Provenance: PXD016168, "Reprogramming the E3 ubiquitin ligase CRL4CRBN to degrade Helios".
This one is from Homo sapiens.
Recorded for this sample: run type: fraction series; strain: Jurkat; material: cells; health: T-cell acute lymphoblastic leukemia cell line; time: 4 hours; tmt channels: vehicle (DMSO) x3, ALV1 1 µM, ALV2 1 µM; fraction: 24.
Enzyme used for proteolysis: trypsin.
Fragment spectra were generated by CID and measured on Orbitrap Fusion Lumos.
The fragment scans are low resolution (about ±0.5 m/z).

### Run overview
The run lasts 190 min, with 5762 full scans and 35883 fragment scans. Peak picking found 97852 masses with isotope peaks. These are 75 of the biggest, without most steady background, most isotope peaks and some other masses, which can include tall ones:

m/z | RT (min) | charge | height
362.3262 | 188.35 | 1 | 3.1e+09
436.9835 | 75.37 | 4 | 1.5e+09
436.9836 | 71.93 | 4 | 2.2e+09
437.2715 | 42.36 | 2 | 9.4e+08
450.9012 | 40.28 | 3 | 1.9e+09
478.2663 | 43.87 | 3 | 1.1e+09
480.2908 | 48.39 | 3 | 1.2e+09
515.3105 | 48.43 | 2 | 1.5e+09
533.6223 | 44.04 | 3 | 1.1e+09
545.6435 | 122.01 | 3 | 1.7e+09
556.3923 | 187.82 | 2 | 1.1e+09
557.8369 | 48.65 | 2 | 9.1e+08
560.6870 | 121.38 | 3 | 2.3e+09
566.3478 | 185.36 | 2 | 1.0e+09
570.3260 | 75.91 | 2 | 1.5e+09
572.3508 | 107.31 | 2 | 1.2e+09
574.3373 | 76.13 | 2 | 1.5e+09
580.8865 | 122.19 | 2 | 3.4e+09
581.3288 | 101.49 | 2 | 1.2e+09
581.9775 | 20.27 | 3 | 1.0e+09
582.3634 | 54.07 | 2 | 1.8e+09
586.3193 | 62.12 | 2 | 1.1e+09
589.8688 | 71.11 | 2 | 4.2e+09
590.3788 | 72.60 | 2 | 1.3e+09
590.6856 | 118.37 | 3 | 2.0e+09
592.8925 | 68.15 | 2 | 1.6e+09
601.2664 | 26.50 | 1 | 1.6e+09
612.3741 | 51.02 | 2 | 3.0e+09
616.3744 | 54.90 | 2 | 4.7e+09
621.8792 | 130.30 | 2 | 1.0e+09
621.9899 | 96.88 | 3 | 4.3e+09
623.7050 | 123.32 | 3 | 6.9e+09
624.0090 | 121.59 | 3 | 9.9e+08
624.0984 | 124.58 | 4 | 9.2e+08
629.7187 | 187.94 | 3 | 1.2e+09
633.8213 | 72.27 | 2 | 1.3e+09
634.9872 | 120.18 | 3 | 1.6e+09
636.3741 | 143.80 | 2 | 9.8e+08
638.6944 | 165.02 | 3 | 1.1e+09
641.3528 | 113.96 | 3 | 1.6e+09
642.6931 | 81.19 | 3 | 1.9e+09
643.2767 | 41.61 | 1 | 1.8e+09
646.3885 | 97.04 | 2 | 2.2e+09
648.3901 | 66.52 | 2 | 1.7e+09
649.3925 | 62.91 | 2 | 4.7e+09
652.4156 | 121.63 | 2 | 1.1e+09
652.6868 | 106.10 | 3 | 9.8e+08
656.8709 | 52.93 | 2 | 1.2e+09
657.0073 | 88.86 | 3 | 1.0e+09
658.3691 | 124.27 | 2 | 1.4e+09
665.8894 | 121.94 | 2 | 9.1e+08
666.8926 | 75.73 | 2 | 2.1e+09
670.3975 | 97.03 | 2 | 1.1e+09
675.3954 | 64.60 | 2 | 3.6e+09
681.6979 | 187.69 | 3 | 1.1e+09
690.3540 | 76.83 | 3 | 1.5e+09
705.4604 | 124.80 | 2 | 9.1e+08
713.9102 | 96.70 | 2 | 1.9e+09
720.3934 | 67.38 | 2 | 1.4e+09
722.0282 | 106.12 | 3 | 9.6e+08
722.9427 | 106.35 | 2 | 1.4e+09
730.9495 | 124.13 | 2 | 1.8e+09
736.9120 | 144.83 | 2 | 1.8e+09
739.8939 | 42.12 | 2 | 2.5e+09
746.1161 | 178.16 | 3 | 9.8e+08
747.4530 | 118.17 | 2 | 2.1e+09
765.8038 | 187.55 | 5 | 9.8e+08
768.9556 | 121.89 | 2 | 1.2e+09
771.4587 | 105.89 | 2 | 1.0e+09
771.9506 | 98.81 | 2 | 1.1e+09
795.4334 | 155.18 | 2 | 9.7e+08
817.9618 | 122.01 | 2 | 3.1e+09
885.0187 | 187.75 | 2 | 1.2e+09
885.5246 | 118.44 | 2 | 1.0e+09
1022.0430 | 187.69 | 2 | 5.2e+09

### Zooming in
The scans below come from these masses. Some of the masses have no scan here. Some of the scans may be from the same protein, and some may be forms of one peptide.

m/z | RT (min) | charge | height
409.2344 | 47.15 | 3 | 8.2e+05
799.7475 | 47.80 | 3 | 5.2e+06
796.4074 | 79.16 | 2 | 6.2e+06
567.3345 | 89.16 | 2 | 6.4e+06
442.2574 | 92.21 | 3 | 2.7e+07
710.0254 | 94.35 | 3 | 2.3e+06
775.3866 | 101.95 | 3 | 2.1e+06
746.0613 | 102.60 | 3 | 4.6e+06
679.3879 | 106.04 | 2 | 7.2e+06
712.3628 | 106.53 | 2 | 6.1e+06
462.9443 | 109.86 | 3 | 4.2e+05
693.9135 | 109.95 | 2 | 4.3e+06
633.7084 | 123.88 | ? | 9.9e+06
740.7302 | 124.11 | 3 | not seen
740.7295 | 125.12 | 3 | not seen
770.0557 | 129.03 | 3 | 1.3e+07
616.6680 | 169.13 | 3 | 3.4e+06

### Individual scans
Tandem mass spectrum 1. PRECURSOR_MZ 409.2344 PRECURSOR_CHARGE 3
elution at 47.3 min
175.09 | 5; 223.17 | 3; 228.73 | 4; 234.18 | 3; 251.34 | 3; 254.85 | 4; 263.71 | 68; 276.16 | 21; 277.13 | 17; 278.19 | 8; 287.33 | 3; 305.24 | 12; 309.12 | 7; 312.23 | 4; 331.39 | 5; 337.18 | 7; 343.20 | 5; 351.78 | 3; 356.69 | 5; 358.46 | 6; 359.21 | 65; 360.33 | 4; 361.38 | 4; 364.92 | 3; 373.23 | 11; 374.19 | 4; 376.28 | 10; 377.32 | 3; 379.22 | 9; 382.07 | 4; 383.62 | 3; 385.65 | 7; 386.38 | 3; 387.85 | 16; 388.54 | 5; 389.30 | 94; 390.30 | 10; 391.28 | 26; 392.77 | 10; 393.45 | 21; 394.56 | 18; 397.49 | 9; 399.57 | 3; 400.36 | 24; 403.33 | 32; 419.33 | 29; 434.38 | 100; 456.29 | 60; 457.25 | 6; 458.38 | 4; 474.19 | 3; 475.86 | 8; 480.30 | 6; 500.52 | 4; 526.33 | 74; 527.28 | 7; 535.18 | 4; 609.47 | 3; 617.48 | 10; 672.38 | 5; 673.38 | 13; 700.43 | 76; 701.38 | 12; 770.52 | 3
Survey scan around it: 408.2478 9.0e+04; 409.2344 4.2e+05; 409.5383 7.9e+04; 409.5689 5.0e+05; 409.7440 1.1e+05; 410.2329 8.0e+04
Interpretation: [TMT6plex]-EPPFHLTR, confident
Fragment matches: 175.09 = y1, 263.71 = y4^2, 276.16 = y2, 337.18 = y5^2, 359.21 = b1, 360.33 = b1+i, 389.30 = y3, 390.30 = y3+i, 403.33 = precursor-18^3, 419.33 = b5^2, 434.38 = y7^2, 456.29 = b2, 457.25 = b2+i, 475.86 = b6^2, 526.33 = y4 or b7^2, 673.38 = y5, 700.43 = b4, 701.38 = b4+i, 770.52 = y6

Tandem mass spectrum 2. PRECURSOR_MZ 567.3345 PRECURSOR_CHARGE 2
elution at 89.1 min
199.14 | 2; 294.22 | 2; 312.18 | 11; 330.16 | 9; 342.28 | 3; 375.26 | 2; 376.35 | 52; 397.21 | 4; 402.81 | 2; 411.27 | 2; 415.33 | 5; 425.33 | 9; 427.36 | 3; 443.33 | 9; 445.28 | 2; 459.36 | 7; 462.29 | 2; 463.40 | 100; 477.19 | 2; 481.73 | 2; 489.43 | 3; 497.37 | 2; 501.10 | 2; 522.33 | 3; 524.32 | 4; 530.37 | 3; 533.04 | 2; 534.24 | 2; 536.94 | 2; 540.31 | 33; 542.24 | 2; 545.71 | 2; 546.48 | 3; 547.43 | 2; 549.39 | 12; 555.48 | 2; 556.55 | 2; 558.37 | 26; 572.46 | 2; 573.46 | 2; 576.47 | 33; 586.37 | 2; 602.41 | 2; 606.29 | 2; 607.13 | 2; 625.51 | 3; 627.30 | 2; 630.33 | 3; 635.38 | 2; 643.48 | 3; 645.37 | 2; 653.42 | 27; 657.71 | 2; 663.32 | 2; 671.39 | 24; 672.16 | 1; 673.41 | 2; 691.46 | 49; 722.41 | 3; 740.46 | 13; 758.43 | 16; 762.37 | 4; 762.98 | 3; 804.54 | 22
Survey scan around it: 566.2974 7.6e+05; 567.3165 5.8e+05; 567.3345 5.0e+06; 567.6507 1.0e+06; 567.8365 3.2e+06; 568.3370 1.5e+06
Interpretation: ESILDLSK[TMT6plex], confident
Fragment matches: 312.18 = b3-18, 330.16 = b3, 376.35 = y1, 402.81 = y5^2, 415.33 = a4, 425.33 = b4-18, 443.33 = b4, 459.36 = y6^2, 463.40 = y2, 530.37 = a5, 540.31 = b5-18, 576.47 = y3, 653.42 = b6-18, 671.39 = b6, 691.46 = y4, 740.46 = b7-18, 758.43 = b7, 804.54 = y5

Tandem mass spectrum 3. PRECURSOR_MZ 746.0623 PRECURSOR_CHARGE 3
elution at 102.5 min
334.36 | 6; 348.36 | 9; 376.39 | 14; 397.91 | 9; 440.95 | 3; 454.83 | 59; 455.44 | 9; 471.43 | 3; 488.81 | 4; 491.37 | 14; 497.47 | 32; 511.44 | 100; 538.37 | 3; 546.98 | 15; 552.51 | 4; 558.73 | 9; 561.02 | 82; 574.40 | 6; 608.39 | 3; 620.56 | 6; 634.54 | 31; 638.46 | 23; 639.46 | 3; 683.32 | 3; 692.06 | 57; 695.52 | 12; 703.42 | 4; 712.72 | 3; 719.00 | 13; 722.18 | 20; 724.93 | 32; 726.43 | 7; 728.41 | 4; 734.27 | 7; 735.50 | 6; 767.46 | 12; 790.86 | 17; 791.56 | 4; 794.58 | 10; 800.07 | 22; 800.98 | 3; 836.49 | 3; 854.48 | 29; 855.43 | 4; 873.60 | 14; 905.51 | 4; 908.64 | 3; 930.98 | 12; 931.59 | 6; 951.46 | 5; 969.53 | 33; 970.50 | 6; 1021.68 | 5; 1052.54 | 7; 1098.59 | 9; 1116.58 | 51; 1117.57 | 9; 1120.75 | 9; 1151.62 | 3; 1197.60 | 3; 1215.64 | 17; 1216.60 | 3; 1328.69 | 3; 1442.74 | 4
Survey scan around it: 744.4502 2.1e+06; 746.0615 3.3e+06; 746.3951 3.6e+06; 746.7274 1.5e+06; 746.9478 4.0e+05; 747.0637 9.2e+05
Interpretation: [TMT6plex]-LQSHVNIVFDSEM[Oxidation]DK[TMT6plex], confident
Fragment matches: 348.36 = b4^2, 376.39 = y1, 397.91 = b5^2, 454.83 = b6^2, 471.43 = b2, 491.37 = y2, 511.44 = b7^2, 558.73 = y7^2, 561.02 = b8^2, 608.39 = y8^2, 634.54 = b9^2, 638.46 = y3, 639.46 = y3+i, 692.06 = b10^2, 695.52 = b4, 722.18 = y10^2, 726.43 = b11-18^2, 767.46 = y4, 794.58 = b5, 800.07 = b12^2, 836.49 = y5-18, 854.48 = y5, 855.43 = y5+i, 873.60 = b13^2, 908.64 = b6, 930.98 = b14^2, 951.46 = y6-18, 969.53 = y6, 970.50 = y6+i, 1021.68 = b7, 1098.59 = y7-18, 1116.58 = y7, 1117.57 = y7+i, 1120.75 = b8, 1197.60 = y8-18, 1215.64 = y8, 1216.60 = y8+i, 1328.69 = y9, 1442.74 = y10

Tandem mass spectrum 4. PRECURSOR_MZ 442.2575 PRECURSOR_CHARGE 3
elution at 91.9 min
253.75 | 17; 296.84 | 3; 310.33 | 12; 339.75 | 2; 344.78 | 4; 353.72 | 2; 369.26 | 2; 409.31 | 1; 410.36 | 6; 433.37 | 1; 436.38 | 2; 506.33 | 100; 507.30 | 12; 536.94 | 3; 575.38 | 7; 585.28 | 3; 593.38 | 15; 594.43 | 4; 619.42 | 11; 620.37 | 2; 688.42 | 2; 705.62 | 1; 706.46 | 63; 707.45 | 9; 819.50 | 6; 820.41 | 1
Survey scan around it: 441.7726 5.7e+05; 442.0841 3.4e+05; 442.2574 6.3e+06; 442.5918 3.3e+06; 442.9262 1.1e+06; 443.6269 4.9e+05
Interpretation: [TMT6plex]-FESILPRPH, confident
Fragment matches: 253.75 = y4^2, 310.33 = y5^2, 344.78 = b4-18^2, 353.72 = b4^2, 409.31 = y3, 506.33 = y4 or b2, 536.94 = b7^2, 575.38 = b3-18, 585.28 = b8^2, 593.38 = b3, 594.43 = b3+i, 619.42 = y5, 620.37 = y5+i, 688.42 = b4-18, 706.46 = b4, 707.45 = b4+i

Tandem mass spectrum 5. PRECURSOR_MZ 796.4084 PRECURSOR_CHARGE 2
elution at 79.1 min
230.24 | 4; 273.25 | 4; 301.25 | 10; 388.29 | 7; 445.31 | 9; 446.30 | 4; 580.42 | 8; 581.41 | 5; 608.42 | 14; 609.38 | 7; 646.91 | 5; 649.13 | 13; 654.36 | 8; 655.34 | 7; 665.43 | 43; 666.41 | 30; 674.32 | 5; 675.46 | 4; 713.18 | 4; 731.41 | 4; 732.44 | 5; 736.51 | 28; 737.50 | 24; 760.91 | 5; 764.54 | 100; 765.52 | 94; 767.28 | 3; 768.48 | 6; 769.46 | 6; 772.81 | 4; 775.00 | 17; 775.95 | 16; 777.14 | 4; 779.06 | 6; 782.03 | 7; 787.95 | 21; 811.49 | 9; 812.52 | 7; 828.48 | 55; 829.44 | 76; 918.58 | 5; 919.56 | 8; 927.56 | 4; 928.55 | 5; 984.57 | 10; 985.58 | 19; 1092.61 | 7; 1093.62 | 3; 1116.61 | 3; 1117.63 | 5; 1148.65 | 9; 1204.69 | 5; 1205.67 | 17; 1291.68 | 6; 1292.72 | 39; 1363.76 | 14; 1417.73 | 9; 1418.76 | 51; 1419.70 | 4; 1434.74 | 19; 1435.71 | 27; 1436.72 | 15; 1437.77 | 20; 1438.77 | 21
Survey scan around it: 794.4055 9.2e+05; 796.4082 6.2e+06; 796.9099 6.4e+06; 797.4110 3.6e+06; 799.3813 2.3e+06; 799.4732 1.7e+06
Interpretation: [TMT6plex]-ASGYGVPGPTWDR, confident
Fragment matches: 301.25 = b1, 388.29 = b2, 445.31 = b3, 446.30 = b3+i, 580.42 = a4, 608.42 = b4, 609.38 = b4+i, 665.43 = b5, 674.32 = y5, 731.41 = y6, 736.51 = a6, 764.54 = b6, 811.49 = y7-17, 828.48 = y7, 918.58 = b8, 927.56 = y8, 984.57 = y9, 1116.61 = b10, 1204.69 = y11, 1291.68 = y12, 1417.73 = b12

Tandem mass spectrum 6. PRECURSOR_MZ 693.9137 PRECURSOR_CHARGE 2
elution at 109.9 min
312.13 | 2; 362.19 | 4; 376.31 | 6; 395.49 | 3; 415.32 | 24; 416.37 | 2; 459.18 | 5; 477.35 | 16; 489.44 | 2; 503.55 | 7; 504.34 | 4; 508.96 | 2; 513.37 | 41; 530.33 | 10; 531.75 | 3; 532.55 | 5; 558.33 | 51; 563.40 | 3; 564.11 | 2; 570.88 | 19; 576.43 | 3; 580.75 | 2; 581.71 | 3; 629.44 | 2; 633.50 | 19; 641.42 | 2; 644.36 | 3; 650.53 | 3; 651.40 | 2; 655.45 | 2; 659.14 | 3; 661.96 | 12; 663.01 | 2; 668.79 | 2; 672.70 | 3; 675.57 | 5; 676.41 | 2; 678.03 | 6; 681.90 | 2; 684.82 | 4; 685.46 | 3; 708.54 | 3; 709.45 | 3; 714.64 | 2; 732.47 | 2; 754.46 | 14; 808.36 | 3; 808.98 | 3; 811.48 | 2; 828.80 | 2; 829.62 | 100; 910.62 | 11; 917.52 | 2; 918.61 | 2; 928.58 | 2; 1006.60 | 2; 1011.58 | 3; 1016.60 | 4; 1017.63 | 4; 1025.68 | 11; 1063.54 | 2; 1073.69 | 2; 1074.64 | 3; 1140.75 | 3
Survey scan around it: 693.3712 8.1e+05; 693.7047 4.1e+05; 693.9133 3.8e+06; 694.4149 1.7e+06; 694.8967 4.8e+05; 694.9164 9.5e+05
Interpretation: VFDPVPVGVTK[TMT6plex], confident
Fragment matches: 362.19 = b3, 376.31 = y1, 415.32 = y6^2, 459.18 = b4, 477.35 = y2, 513.37 = y8^2, 530.33 = a5, 558.33 = b5, 570.88 = y9^2, 576.43 = y3, 633.50 = y4, 655.45 = b6, 754.46 = b7, 811.48 = b8, 829.62 = y6, 910.62 = b9 or y7-18, 1011.58 = b10, 1025.68 = y8, 1140.75 = y9

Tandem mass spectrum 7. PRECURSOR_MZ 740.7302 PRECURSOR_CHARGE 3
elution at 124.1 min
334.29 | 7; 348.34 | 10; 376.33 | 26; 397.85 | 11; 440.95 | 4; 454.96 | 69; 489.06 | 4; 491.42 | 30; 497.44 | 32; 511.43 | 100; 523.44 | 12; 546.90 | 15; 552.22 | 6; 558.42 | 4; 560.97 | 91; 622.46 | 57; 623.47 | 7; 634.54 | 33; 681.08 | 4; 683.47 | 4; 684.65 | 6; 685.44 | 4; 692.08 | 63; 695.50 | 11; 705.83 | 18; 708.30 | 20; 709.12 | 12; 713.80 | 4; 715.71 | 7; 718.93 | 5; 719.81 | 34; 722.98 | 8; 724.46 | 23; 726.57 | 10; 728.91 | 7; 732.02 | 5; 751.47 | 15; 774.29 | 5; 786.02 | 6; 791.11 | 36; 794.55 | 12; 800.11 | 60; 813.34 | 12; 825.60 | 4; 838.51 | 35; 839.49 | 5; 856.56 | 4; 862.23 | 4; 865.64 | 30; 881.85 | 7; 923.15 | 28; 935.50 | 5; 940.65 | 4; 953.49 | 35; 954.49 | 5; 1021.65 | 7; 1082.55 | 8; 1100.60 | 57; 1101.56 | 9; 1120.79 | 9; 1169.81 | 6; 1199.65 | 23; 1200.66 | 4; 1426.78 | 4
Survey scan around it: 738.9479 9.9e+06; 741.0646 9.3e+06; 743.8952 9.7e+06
Against scan 3, the neutral mass is about 16.00 Da lighter. The peaks in common include scan 3's b7^2, b8, b8^2, b9^2, b10^2, b12^2, y1 and y2. Moved by the same mass, divided by the ion's charge: that scan's b13^2 to 865.64, b14^2 to 923.15, y3 to 622.46, y4 to 751.47, y5 to 838.51.
Interpretation: [TMT6plex]-LQSHVNIVFDSEMDK[TMT6plex], confident
Fragment matches: 348.34 = b4^2, 376.33 = y1, 397.85 = b5^2, 454.96 = b6^2, 491.42 = y2, 511.43 = b7^2, 558.42 = b3, 560.97 = b8^2, 622.46 = y3, 623.47 = y3+i, 634.54 = b9^2, 692.08 = b10^2, 695.50 = b4, 713.80 = y10^2, 726.57 = b11-18^2, 751.47 = y4, 791.11 = b12-18^2, 794.55 = b5, 800.11 = b12^2, 838.51 = y5, 839.49 = y5+i, 856.56 = b13-18^2, 865.64 = b13^2, 923.15 = b14^2, 935.50 = y6-18, 953.49 = y6, 954.49 = y6+i, 1021.65 = b7, 1082.55 = y7-18, 1100.60 = y7, 1101.56 = y7+i, 1120.79 = b8, 1199.65 = y8, 1200.66 = y8+i, 1426.78 = y10

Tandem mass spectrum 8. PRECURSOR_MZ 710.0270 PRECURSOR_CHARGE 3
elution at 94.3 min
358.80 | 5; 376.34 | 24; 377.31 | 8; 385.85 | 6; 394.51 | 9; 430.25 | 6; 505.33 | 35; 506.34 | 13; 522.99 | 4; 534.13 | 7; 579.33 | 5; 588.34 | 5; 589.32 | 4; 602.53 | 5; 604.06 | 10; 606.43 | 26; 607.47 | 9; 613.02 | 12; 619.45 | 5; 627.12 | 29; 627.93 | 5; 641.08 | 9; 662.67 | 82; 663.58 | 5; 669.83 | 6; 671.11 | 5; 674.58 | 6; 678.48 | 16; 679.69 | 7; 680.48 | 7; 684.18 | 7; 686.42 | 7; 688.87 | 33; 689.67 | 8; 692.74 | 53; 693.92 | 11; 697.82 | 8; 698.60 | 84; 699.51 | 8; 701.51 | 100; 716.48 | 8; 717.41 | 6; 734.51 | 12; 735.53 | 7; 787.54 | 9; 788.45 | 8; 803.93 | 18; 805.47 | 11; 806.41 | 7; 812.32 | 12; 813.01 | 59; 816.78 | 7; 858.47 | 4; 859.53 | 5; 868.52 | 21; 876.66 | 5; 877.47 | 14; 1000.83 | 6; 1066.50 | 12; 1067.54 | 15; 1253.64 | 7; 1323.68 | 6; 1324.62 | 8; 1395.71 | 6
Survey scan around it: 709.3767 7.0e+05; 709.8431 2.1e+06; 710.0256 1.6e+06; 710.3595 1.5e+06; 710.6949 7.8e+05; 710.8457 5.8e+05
Interpretation: [TMT6plex]-VDDYSQEWAAQTEK[TMT6plex], confident
Fragment matches: 376.34 = y1, 377.31 = y1+i, 505.33 = y2, 506.34 = y2+i, 522.99 = y7-18^2, 588.34 = y3-18, 606.43 = y3, 607.47 = y3+i, 627.12 = b8^2, 662.67 = b9^2, 688.87 = b10-18^2, 697.82 = b10^2, 716.48 = y4-18, 734.51 = y4, 787.54 = y5-18, 805.47 = y5, 806.41 = y5+i, 812.32 = b12^2, 858.47 = y6-18, 859.53 = y6-17, 876.66 = y6, 1066.50 = b7, 1323.68 = b9

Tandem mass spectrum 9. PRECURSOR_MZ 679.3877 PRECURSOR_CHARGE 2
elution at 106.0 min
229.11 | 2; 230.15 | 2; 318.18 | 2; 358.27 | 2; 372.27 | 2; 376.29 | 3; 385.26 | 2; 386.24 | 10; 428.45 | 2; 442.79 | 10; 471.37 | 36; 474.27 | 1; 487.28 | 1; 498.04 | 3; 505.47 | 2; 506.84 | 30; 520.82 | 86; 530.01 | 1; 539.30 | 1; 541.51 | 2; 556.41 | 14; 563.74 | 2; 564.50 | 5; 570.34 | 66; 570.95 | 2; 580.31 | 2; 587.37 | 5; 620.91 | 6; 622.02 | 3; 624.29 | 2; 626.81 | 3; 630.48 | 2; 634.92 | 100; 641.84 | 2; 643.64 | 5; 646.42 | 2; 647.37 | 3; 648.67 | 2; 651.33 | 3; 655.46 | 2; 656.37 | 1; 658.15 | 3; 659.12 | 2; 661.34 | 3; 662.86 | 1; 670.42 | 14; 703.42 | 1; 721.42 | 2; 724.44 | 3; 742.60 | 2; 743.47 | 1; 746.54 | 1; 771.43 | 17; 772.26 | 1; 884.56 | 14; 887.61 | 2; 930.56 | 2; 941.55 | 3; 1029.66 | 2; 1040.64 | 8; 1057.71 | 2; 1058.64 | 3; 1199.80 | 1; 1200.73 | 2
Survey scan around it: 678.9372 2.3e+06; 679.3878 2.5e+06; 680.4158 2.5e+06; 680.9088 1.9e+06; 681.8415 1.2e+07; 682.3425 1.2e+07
Interpretation: [TMT6plex]-QLYHLGVVEA, confident
Fragment matches: 442.79 = b5^2, 471.37 = b2, 520.82 = b7^2, 570.34 = b8^2, 587.37 = y6, 634.92 = b9^2, 670.42 = precursor-18^2, 724.44 = y7, 771.43 = b4, 772.26 = b4+i, 884.56 = b5, 941.55 = b6, 1040.64 = b7

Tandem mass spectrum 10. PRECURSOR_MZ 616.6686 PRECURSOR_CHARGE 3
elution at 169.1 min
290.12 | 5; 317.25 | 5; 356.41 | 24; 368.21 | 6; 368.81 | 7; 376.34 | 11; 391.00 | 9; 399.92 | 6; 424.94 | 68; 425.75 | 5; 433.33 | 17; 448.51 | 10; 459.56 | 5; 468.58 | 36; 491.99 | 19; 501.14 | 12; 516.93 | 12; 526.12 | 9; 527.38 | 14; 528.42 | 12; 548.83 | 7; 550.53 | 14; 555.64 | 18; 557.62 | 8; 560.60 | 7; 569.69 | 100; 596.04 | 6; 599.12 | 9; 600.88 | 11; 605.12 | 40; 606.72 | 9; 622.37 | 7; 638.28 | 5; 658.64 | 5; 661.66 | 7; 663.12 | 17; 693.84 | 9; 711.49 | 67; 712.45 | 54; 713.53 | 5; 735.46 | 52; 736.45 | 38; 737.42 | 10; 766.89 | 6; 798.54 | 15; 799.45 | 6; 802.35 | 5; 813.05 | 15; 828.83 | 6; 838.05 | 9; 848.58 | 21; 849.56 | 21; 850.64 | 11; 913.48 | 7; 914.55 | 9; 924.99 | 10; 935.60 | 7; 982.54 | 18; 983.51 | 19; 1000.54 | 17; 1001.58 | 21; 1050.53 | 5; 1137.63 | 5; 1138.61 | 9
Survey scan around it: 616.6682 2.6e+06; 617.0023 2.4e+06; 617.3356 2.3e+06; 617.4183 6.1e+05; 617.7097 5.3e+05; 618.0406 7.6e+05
Interpretation: [TMT6plex]-MFNIISDSPSPIAAR, confident
Fragment matches: 317.25 = y3, 356.41 = y7^2, 399.92 = y8^2, 424.94 = b5^2, 468.58 = b6^2, 491.99 = y10-18^2, 501.14 = y10^2, 516.93 = b7-18^2, 526.12 = b7^2, 527.38 = y5, 557.62 = y11^2, 569.69 = b8^2, 605.12 = y12-18^2, 622.37 = b3, 711.49 = y7, 735.46 = b4, 798.54 = y8, 799.45 = y8+i, 848.58 = b5, 913.48 = y9, 935.60 = b6, 982.54 = y10-18, 983.51 = y10-17, 1000.54 = y10, 1050.53 = b7, 1137.63 = b8

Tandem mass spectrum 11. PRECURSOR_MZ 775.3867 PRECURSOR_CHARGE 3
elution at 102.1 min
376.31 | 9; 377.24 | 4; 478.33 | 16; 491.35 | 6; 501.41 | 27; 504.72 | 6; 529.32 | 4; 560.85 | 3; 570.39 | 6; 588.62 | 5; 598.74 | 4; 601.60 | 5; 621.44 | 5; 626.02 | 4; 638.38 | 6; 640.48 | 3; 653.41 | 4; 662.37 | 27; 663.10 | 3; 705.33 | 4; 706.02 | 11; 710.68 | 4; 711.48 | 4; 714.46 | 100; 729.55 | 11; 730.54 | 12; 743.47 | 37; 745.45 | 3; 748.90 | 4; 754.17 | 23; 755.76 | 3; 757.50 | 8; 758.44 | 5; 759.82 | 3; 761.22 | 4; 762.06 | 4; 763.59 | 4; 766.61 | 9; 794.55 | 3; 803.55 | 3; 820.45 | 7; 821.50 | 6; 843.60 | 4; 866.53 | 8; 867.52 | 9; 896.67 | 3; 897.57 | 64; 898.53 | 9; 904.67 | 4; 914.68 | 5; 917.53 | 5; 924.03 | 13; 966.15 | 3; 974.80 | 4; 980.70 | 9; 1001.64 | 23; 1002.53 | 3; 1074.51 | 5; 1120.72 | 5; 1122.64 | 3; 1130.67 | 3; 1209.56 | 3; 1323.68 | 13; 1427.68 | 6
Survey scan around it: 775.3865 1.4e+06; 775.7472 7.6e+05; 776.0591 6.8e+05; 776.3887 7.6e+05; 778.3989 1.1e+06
Interpretation: [TMT6plex]-FTPPPQPQQC[Carbamidomethyl]M[Oxidation]EFDK[TMT6plex], confident
Fragment matches: 376.31 = y1, 478.33 = b2, 491.35 = y2, 621.44 = y3-17, 626.02 = b9^2, 638.38 = y3, 706.02 = b10^2, 714.46 = y9^2, 866.53 = y12-18^2, 897.57 = b6, 898.53 = b6+i, 917.53 = b13^2, 924.03 = y13^2, 1074.51 = y6, 1122.64 = b8, 1427.68 = y9

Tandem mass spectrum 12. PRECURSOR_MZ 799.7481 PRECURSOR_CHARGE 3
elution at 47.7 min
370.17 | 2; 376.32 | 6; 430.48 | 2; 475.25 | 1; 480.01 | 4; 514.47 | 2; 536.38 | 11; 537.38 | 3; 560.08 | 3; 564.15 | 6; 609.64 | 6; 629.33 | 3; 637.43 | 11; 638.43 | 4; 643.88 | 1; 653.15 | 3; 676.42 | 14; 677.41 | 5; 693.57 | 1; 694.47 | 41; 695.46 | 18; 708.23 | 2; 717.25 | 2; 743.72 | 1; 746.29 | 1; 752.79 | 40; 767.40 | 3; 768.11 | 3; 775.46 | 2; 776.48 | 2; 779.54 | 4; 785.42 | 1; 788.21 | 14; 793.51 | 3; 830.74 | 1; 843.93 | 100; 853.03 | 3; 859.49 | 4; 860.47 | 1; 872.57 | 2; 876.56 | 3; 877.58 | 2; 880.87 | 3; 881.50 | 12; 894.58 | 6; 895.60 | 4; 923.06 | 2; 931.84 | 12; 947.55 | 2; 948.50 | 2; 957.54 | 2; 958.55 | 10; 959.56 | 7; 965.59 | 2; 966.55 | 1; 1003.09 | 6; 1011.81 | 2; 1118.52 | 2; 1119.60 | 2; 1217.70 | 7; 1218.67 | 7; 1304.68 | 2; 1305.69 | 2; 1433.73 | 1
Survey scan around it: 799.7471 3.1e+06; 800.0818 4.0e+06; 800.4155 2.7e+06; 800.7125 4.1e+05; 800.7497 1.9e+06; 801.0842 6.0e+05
Interpretation: [TMT6plex]-TSGQQQVC[Carbamidomethyl]VSQATVGTC[Carbamidomethyl]K[TMT6plex], confident
Fragment matches: 376.32 = y1, 536.38 = y2, 537.38 = y2+i, 637.43 = y3, 638.43 = y3+i, 676.42 = y4-18, 694.47 = y4, 695.46 = y4+i, 752.79 = b12^2, 775.46 = y5-18, 793.51 = y5, 859.49 = b6, 860.47 = b6+i, 876.56 = y6-18, 877.58 = y6-18+i, 894.58 = y6, 895.60 = y6+i, 931.84 = b16^2, 947.55 = y7-18, 948.50 = y7-18+i, 958.55 = b7, 959.56 = b7+i, 965.59 = y7, 966.55 = y7+i, 1118.52 = b8, 1119.60 = b8+i, 1217.70 = b9, 1304.68 = b10

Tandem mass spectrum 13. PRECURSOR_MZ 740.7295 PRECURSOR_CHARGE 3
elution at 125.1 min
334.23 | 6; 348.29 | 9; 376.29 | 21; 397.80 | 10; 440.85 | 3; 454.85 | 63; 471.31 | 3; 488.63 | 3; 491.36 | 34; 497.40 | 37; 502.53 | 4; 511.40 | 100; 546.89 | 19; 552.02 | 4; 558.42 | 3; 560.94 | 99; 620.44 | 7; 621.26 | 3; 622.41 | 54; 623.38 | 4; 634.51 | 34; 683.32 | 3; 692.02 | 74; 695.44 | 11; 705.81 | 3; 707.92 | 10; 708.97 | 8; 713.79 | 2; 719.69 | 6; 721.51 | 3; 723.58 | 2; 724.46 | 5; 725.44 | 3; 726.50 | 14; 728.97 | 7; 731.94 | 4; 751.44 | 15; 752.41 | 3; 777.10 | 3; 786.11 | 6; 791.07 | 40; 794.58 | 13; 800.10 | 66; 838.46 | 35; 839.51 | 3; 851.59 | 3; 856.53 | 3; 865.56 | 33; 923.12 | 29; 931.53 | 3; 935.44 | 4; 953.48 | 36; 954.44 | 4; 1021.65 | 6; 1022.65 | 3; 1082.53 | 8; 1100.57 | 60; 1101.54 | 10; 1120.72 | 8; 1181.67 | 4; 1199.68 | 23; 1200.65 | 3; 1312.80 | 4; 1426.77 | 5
The same precursor as scan 7. Shared peaks include scan 7's y2, y3, y4, y5, y6, y7, y8 and y10.
Interpretation: [TMT6plex]-LQSHVNIVFDSEMDK[TMT6plex], confident
Fragment matches: 348.29 = b4^2, 376.29 = y1, 397.80 = b5^2, 454.85 = b6^2, 471.31 = b2, 491.36 = y2, 511.40 = b7^2, 552.02 = b8-18^2, 558.42 = b3, 560.94 = b8^2, 622.41 = y3, 623.38 = y3+i, 634.51 = b9^2, 692.02 = b10^2, 695.44 = b4, 726.50 = b11-18^2, 751.44 = y4, 752.41 = y4+i, 791.07 = b12-18^2, 794.58 = b5, 800.10 = b12^2, 838.46 = y5, 839.51 = y5+i, 856.53 = b13-18^2, 865.56 = b13^2, 923.12 = b14^2, 935.44 = y6-18, 953.48 = y6, 954.44 = y6+i, 1021.65 = b7, 1022.65 = b7+i, 1082.53 = y7-18, 1100.57 = y7, 1101.54 = y7+i, 1120.72 = b8, 1199.68 = y8, 1200.65 = y8+i, 1312.80 = y9, 1426.77 = y10

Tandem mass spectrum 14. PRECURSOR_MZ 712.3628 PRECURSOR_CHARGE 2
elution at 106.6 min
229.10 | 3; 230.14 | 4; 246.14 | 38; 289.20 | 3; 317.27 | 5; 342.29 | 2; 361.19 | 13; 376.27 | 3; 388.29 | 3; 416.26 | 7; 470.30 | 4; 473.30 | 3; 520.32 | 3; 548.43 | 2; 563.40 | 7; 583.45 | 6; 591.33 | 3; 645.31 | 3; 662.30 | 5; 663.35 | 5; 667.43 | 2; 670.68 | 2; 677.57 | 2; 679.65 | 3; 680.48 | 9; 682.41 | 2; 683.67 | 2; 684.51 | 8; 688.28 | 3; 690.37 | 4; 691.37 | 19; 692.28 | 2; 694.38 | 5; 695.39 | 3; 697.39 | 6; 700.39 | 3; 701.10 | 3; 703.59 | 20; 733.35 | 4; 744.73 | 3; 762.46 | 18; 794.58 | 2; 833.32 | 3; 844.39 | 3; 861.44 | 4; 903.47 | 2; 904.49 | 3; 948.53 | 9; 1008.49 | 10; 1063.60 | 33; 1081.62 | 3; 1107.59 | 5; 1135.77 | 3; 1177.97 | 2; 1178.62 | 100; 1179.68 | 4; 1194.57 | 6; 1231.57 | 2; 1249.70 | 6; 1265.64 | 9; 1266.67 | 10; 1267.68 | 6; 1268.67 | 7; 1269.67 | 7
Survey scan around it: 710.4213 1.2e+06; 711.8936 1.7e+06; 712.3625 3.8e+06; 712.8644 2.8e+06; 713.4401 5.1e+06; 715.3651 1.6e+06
Interpretation: [TMT6plex]-SVFQAWDDAR, confident
Fragment matches: 229.10 = y2-17, 246.14 = y2, 289.20 = a1, 317.27 = b1, 361.19 = y3, 388.29 = a2, 416.26 = b2, 563.40 = b3, 645.31 = y5-17, 662.30 = y5, 691.37 = b4, 692.28 = b4+i, 703.59 = precursor-18^2, 733.35 = y6, 762.46 = b5, 844.39 = y7-17, 861.44 = y7, 948.53 = b6, 1008.49 = y8, 1063.60 = b7, 1107.59 = y9, 1178.62 = b8, 1179.68 = b8+i, 1231.57 = b9-18, 1249.70 = b9

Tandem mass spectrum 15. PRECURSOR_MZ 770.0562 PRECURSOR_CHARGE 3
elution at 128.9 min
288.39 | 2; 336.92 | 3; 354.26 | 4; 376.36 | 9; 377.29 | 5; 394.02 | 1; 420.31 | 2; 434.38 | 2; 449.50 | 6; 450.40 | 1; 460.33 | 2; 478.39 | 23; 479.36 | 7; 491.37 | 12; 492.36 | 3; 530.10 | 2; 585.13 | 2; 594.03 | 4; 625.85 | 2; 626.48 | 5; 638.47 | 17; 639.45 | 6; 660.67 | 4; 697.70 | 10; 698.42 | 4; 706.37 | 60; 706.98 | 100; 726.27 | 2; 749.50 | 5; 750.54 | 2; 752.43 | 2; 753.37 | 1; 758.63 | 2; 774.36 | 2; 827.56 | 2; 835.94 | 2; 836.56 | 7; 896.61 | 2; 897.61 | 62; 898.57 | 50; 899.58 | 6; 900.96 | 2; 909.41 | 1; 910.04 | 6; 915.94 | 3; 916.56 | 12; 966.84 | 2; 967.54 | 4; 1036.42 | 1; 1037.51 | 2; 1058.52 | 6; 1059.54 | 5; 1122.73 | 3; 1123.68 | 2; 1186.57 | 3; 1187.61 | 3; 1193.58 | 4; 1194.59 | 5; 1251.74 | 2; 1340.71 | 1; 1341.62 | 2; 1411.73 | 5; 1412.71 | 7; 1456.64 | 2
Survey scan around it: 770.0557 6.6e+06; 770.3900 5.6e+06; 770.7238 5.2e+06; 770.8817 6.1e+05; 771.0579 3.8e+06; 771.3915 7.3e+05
Against scan 11, this peptide measures about 15.99 Da lighter. Shared peaks include scan 11's b2, b6, b8, b9^2, y1, y2 and y3. Moved by the same mass, divided by the ion's charge: that scan's y6 to 1058.52, y9 to 1411.73, y9^2 to 706.37, y13^2 to 915.94.
Interpretation: [TMT6plex]-FTPPPQPQQC[Carbamidomethyl]MEFDK[TMT6plex], confident
Fragment matches: 376.36 = y1, 478.39 = b2, 479.36 = b2+i, 491.37 = y2, 492.36 = y2+i, 594.03 = y7^2, 625.85 = b9^2, 638.47 = y3, 639.45 = y3+i, 706.37 = y9^2, 749.50 = y4-18, 750.54 = y4-18+i, 835.94 = b12^2, 897.61 = b6, 898.57 = y5, 899.58 = y5+i, 915.94 = y13^2, 1058.52 = y6, 1059.54 = y6+i, 1122.73 = b8, 1186.57 = y7, 1411.73 = y9

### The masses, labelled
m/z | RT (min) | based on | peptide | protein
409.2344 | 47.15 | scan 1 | [TMT6plex]-EPPFHLTR | YEATS2
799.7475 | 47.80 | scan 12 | [TMT6plex]-TSGQQQVC[Carbamidomethyl]VSQATVGTC[Carbamidomethyl]K[TMT6plex] | YEATS2
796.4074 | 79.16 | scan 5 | [TMT6plex]-ASGYGVPGPTWDR | DHX9
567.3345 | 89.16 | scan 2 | ESILDLSK[TMT6plex] | LSM7
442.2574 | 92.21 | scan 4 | [TMT6plex]-FESILPRPH | DHX9
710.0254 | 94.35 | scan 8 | [TMT6plex]-VDDYSQEWAAQTEK[TMT6plex] | POLR1A
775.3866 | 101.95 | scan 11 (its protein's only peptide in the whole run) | [TMT6plex]-FTPPPQPQQC[Carbamidomethyl]M[Oxidation]EFDK[TMT6plex] | PTK7 (rests on one peptide)
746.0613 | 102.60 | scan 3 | [TMT6plex]-LQSHVNIVFDSEM[Oxidation]DK[TMT6plex] | POLR1A
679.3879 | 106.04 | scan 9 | [TMT6plex]-QLYHLGVVEA | DHX9
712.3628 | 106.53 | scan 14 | [TMT6plex]-SVFQAWDDAR | DHX9
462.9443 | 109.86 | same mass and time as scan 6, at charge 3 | VFDPVPVGVTK[TMT6plex] | DHX9
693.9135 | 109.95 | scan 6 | VFDPVPVGVTK[TMT6plex] | DHX9
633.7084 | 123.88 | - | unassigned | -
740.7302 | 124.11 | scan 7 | [TMT6plex]-LQSHVNIVFDSEMDK[TMT6plex] | POLR1A
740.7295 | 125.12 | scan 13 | [TMT6plex]-LQSHVNIVFDSEMDK[TMT6plex] | POLR1A
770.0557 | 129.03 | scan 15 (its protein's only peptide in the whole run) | [TMT6plex]-FTPPPQPQQC[Carbamidomethyl]MEFDK[TMT6plex] | PTK7 (rests on one peptide)
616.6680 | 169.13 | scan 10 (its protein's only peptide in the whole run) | [TMT6plex]-MFNIISDSPSPIAAR | RASA1 (rests on one peptide)

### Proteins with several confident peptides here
- Scans 1 and 12: 2 peptides of YEATS domain-containing protein 2 (YEATS2, Q9ULM3). These scans cover residues 272-279 and 989-1006 of its 1422 residues.
- Scans 3, 7, 8 and 13: 2 peptides of DNA-directed RNA polymerase I subunit RPA1 (POLR1A, O95602). These scans cover residues 394-408 and 1167-1180 of its 1720 residues.
- Scans 4, 5, 6, 9 and 14: 5 peptides of ATP-dependent RNA helicase A (DHX9, Q08211). These scans cover residues 129-141, 249-258, 475-483, 698-708 and 920-929 of its 1270 residues.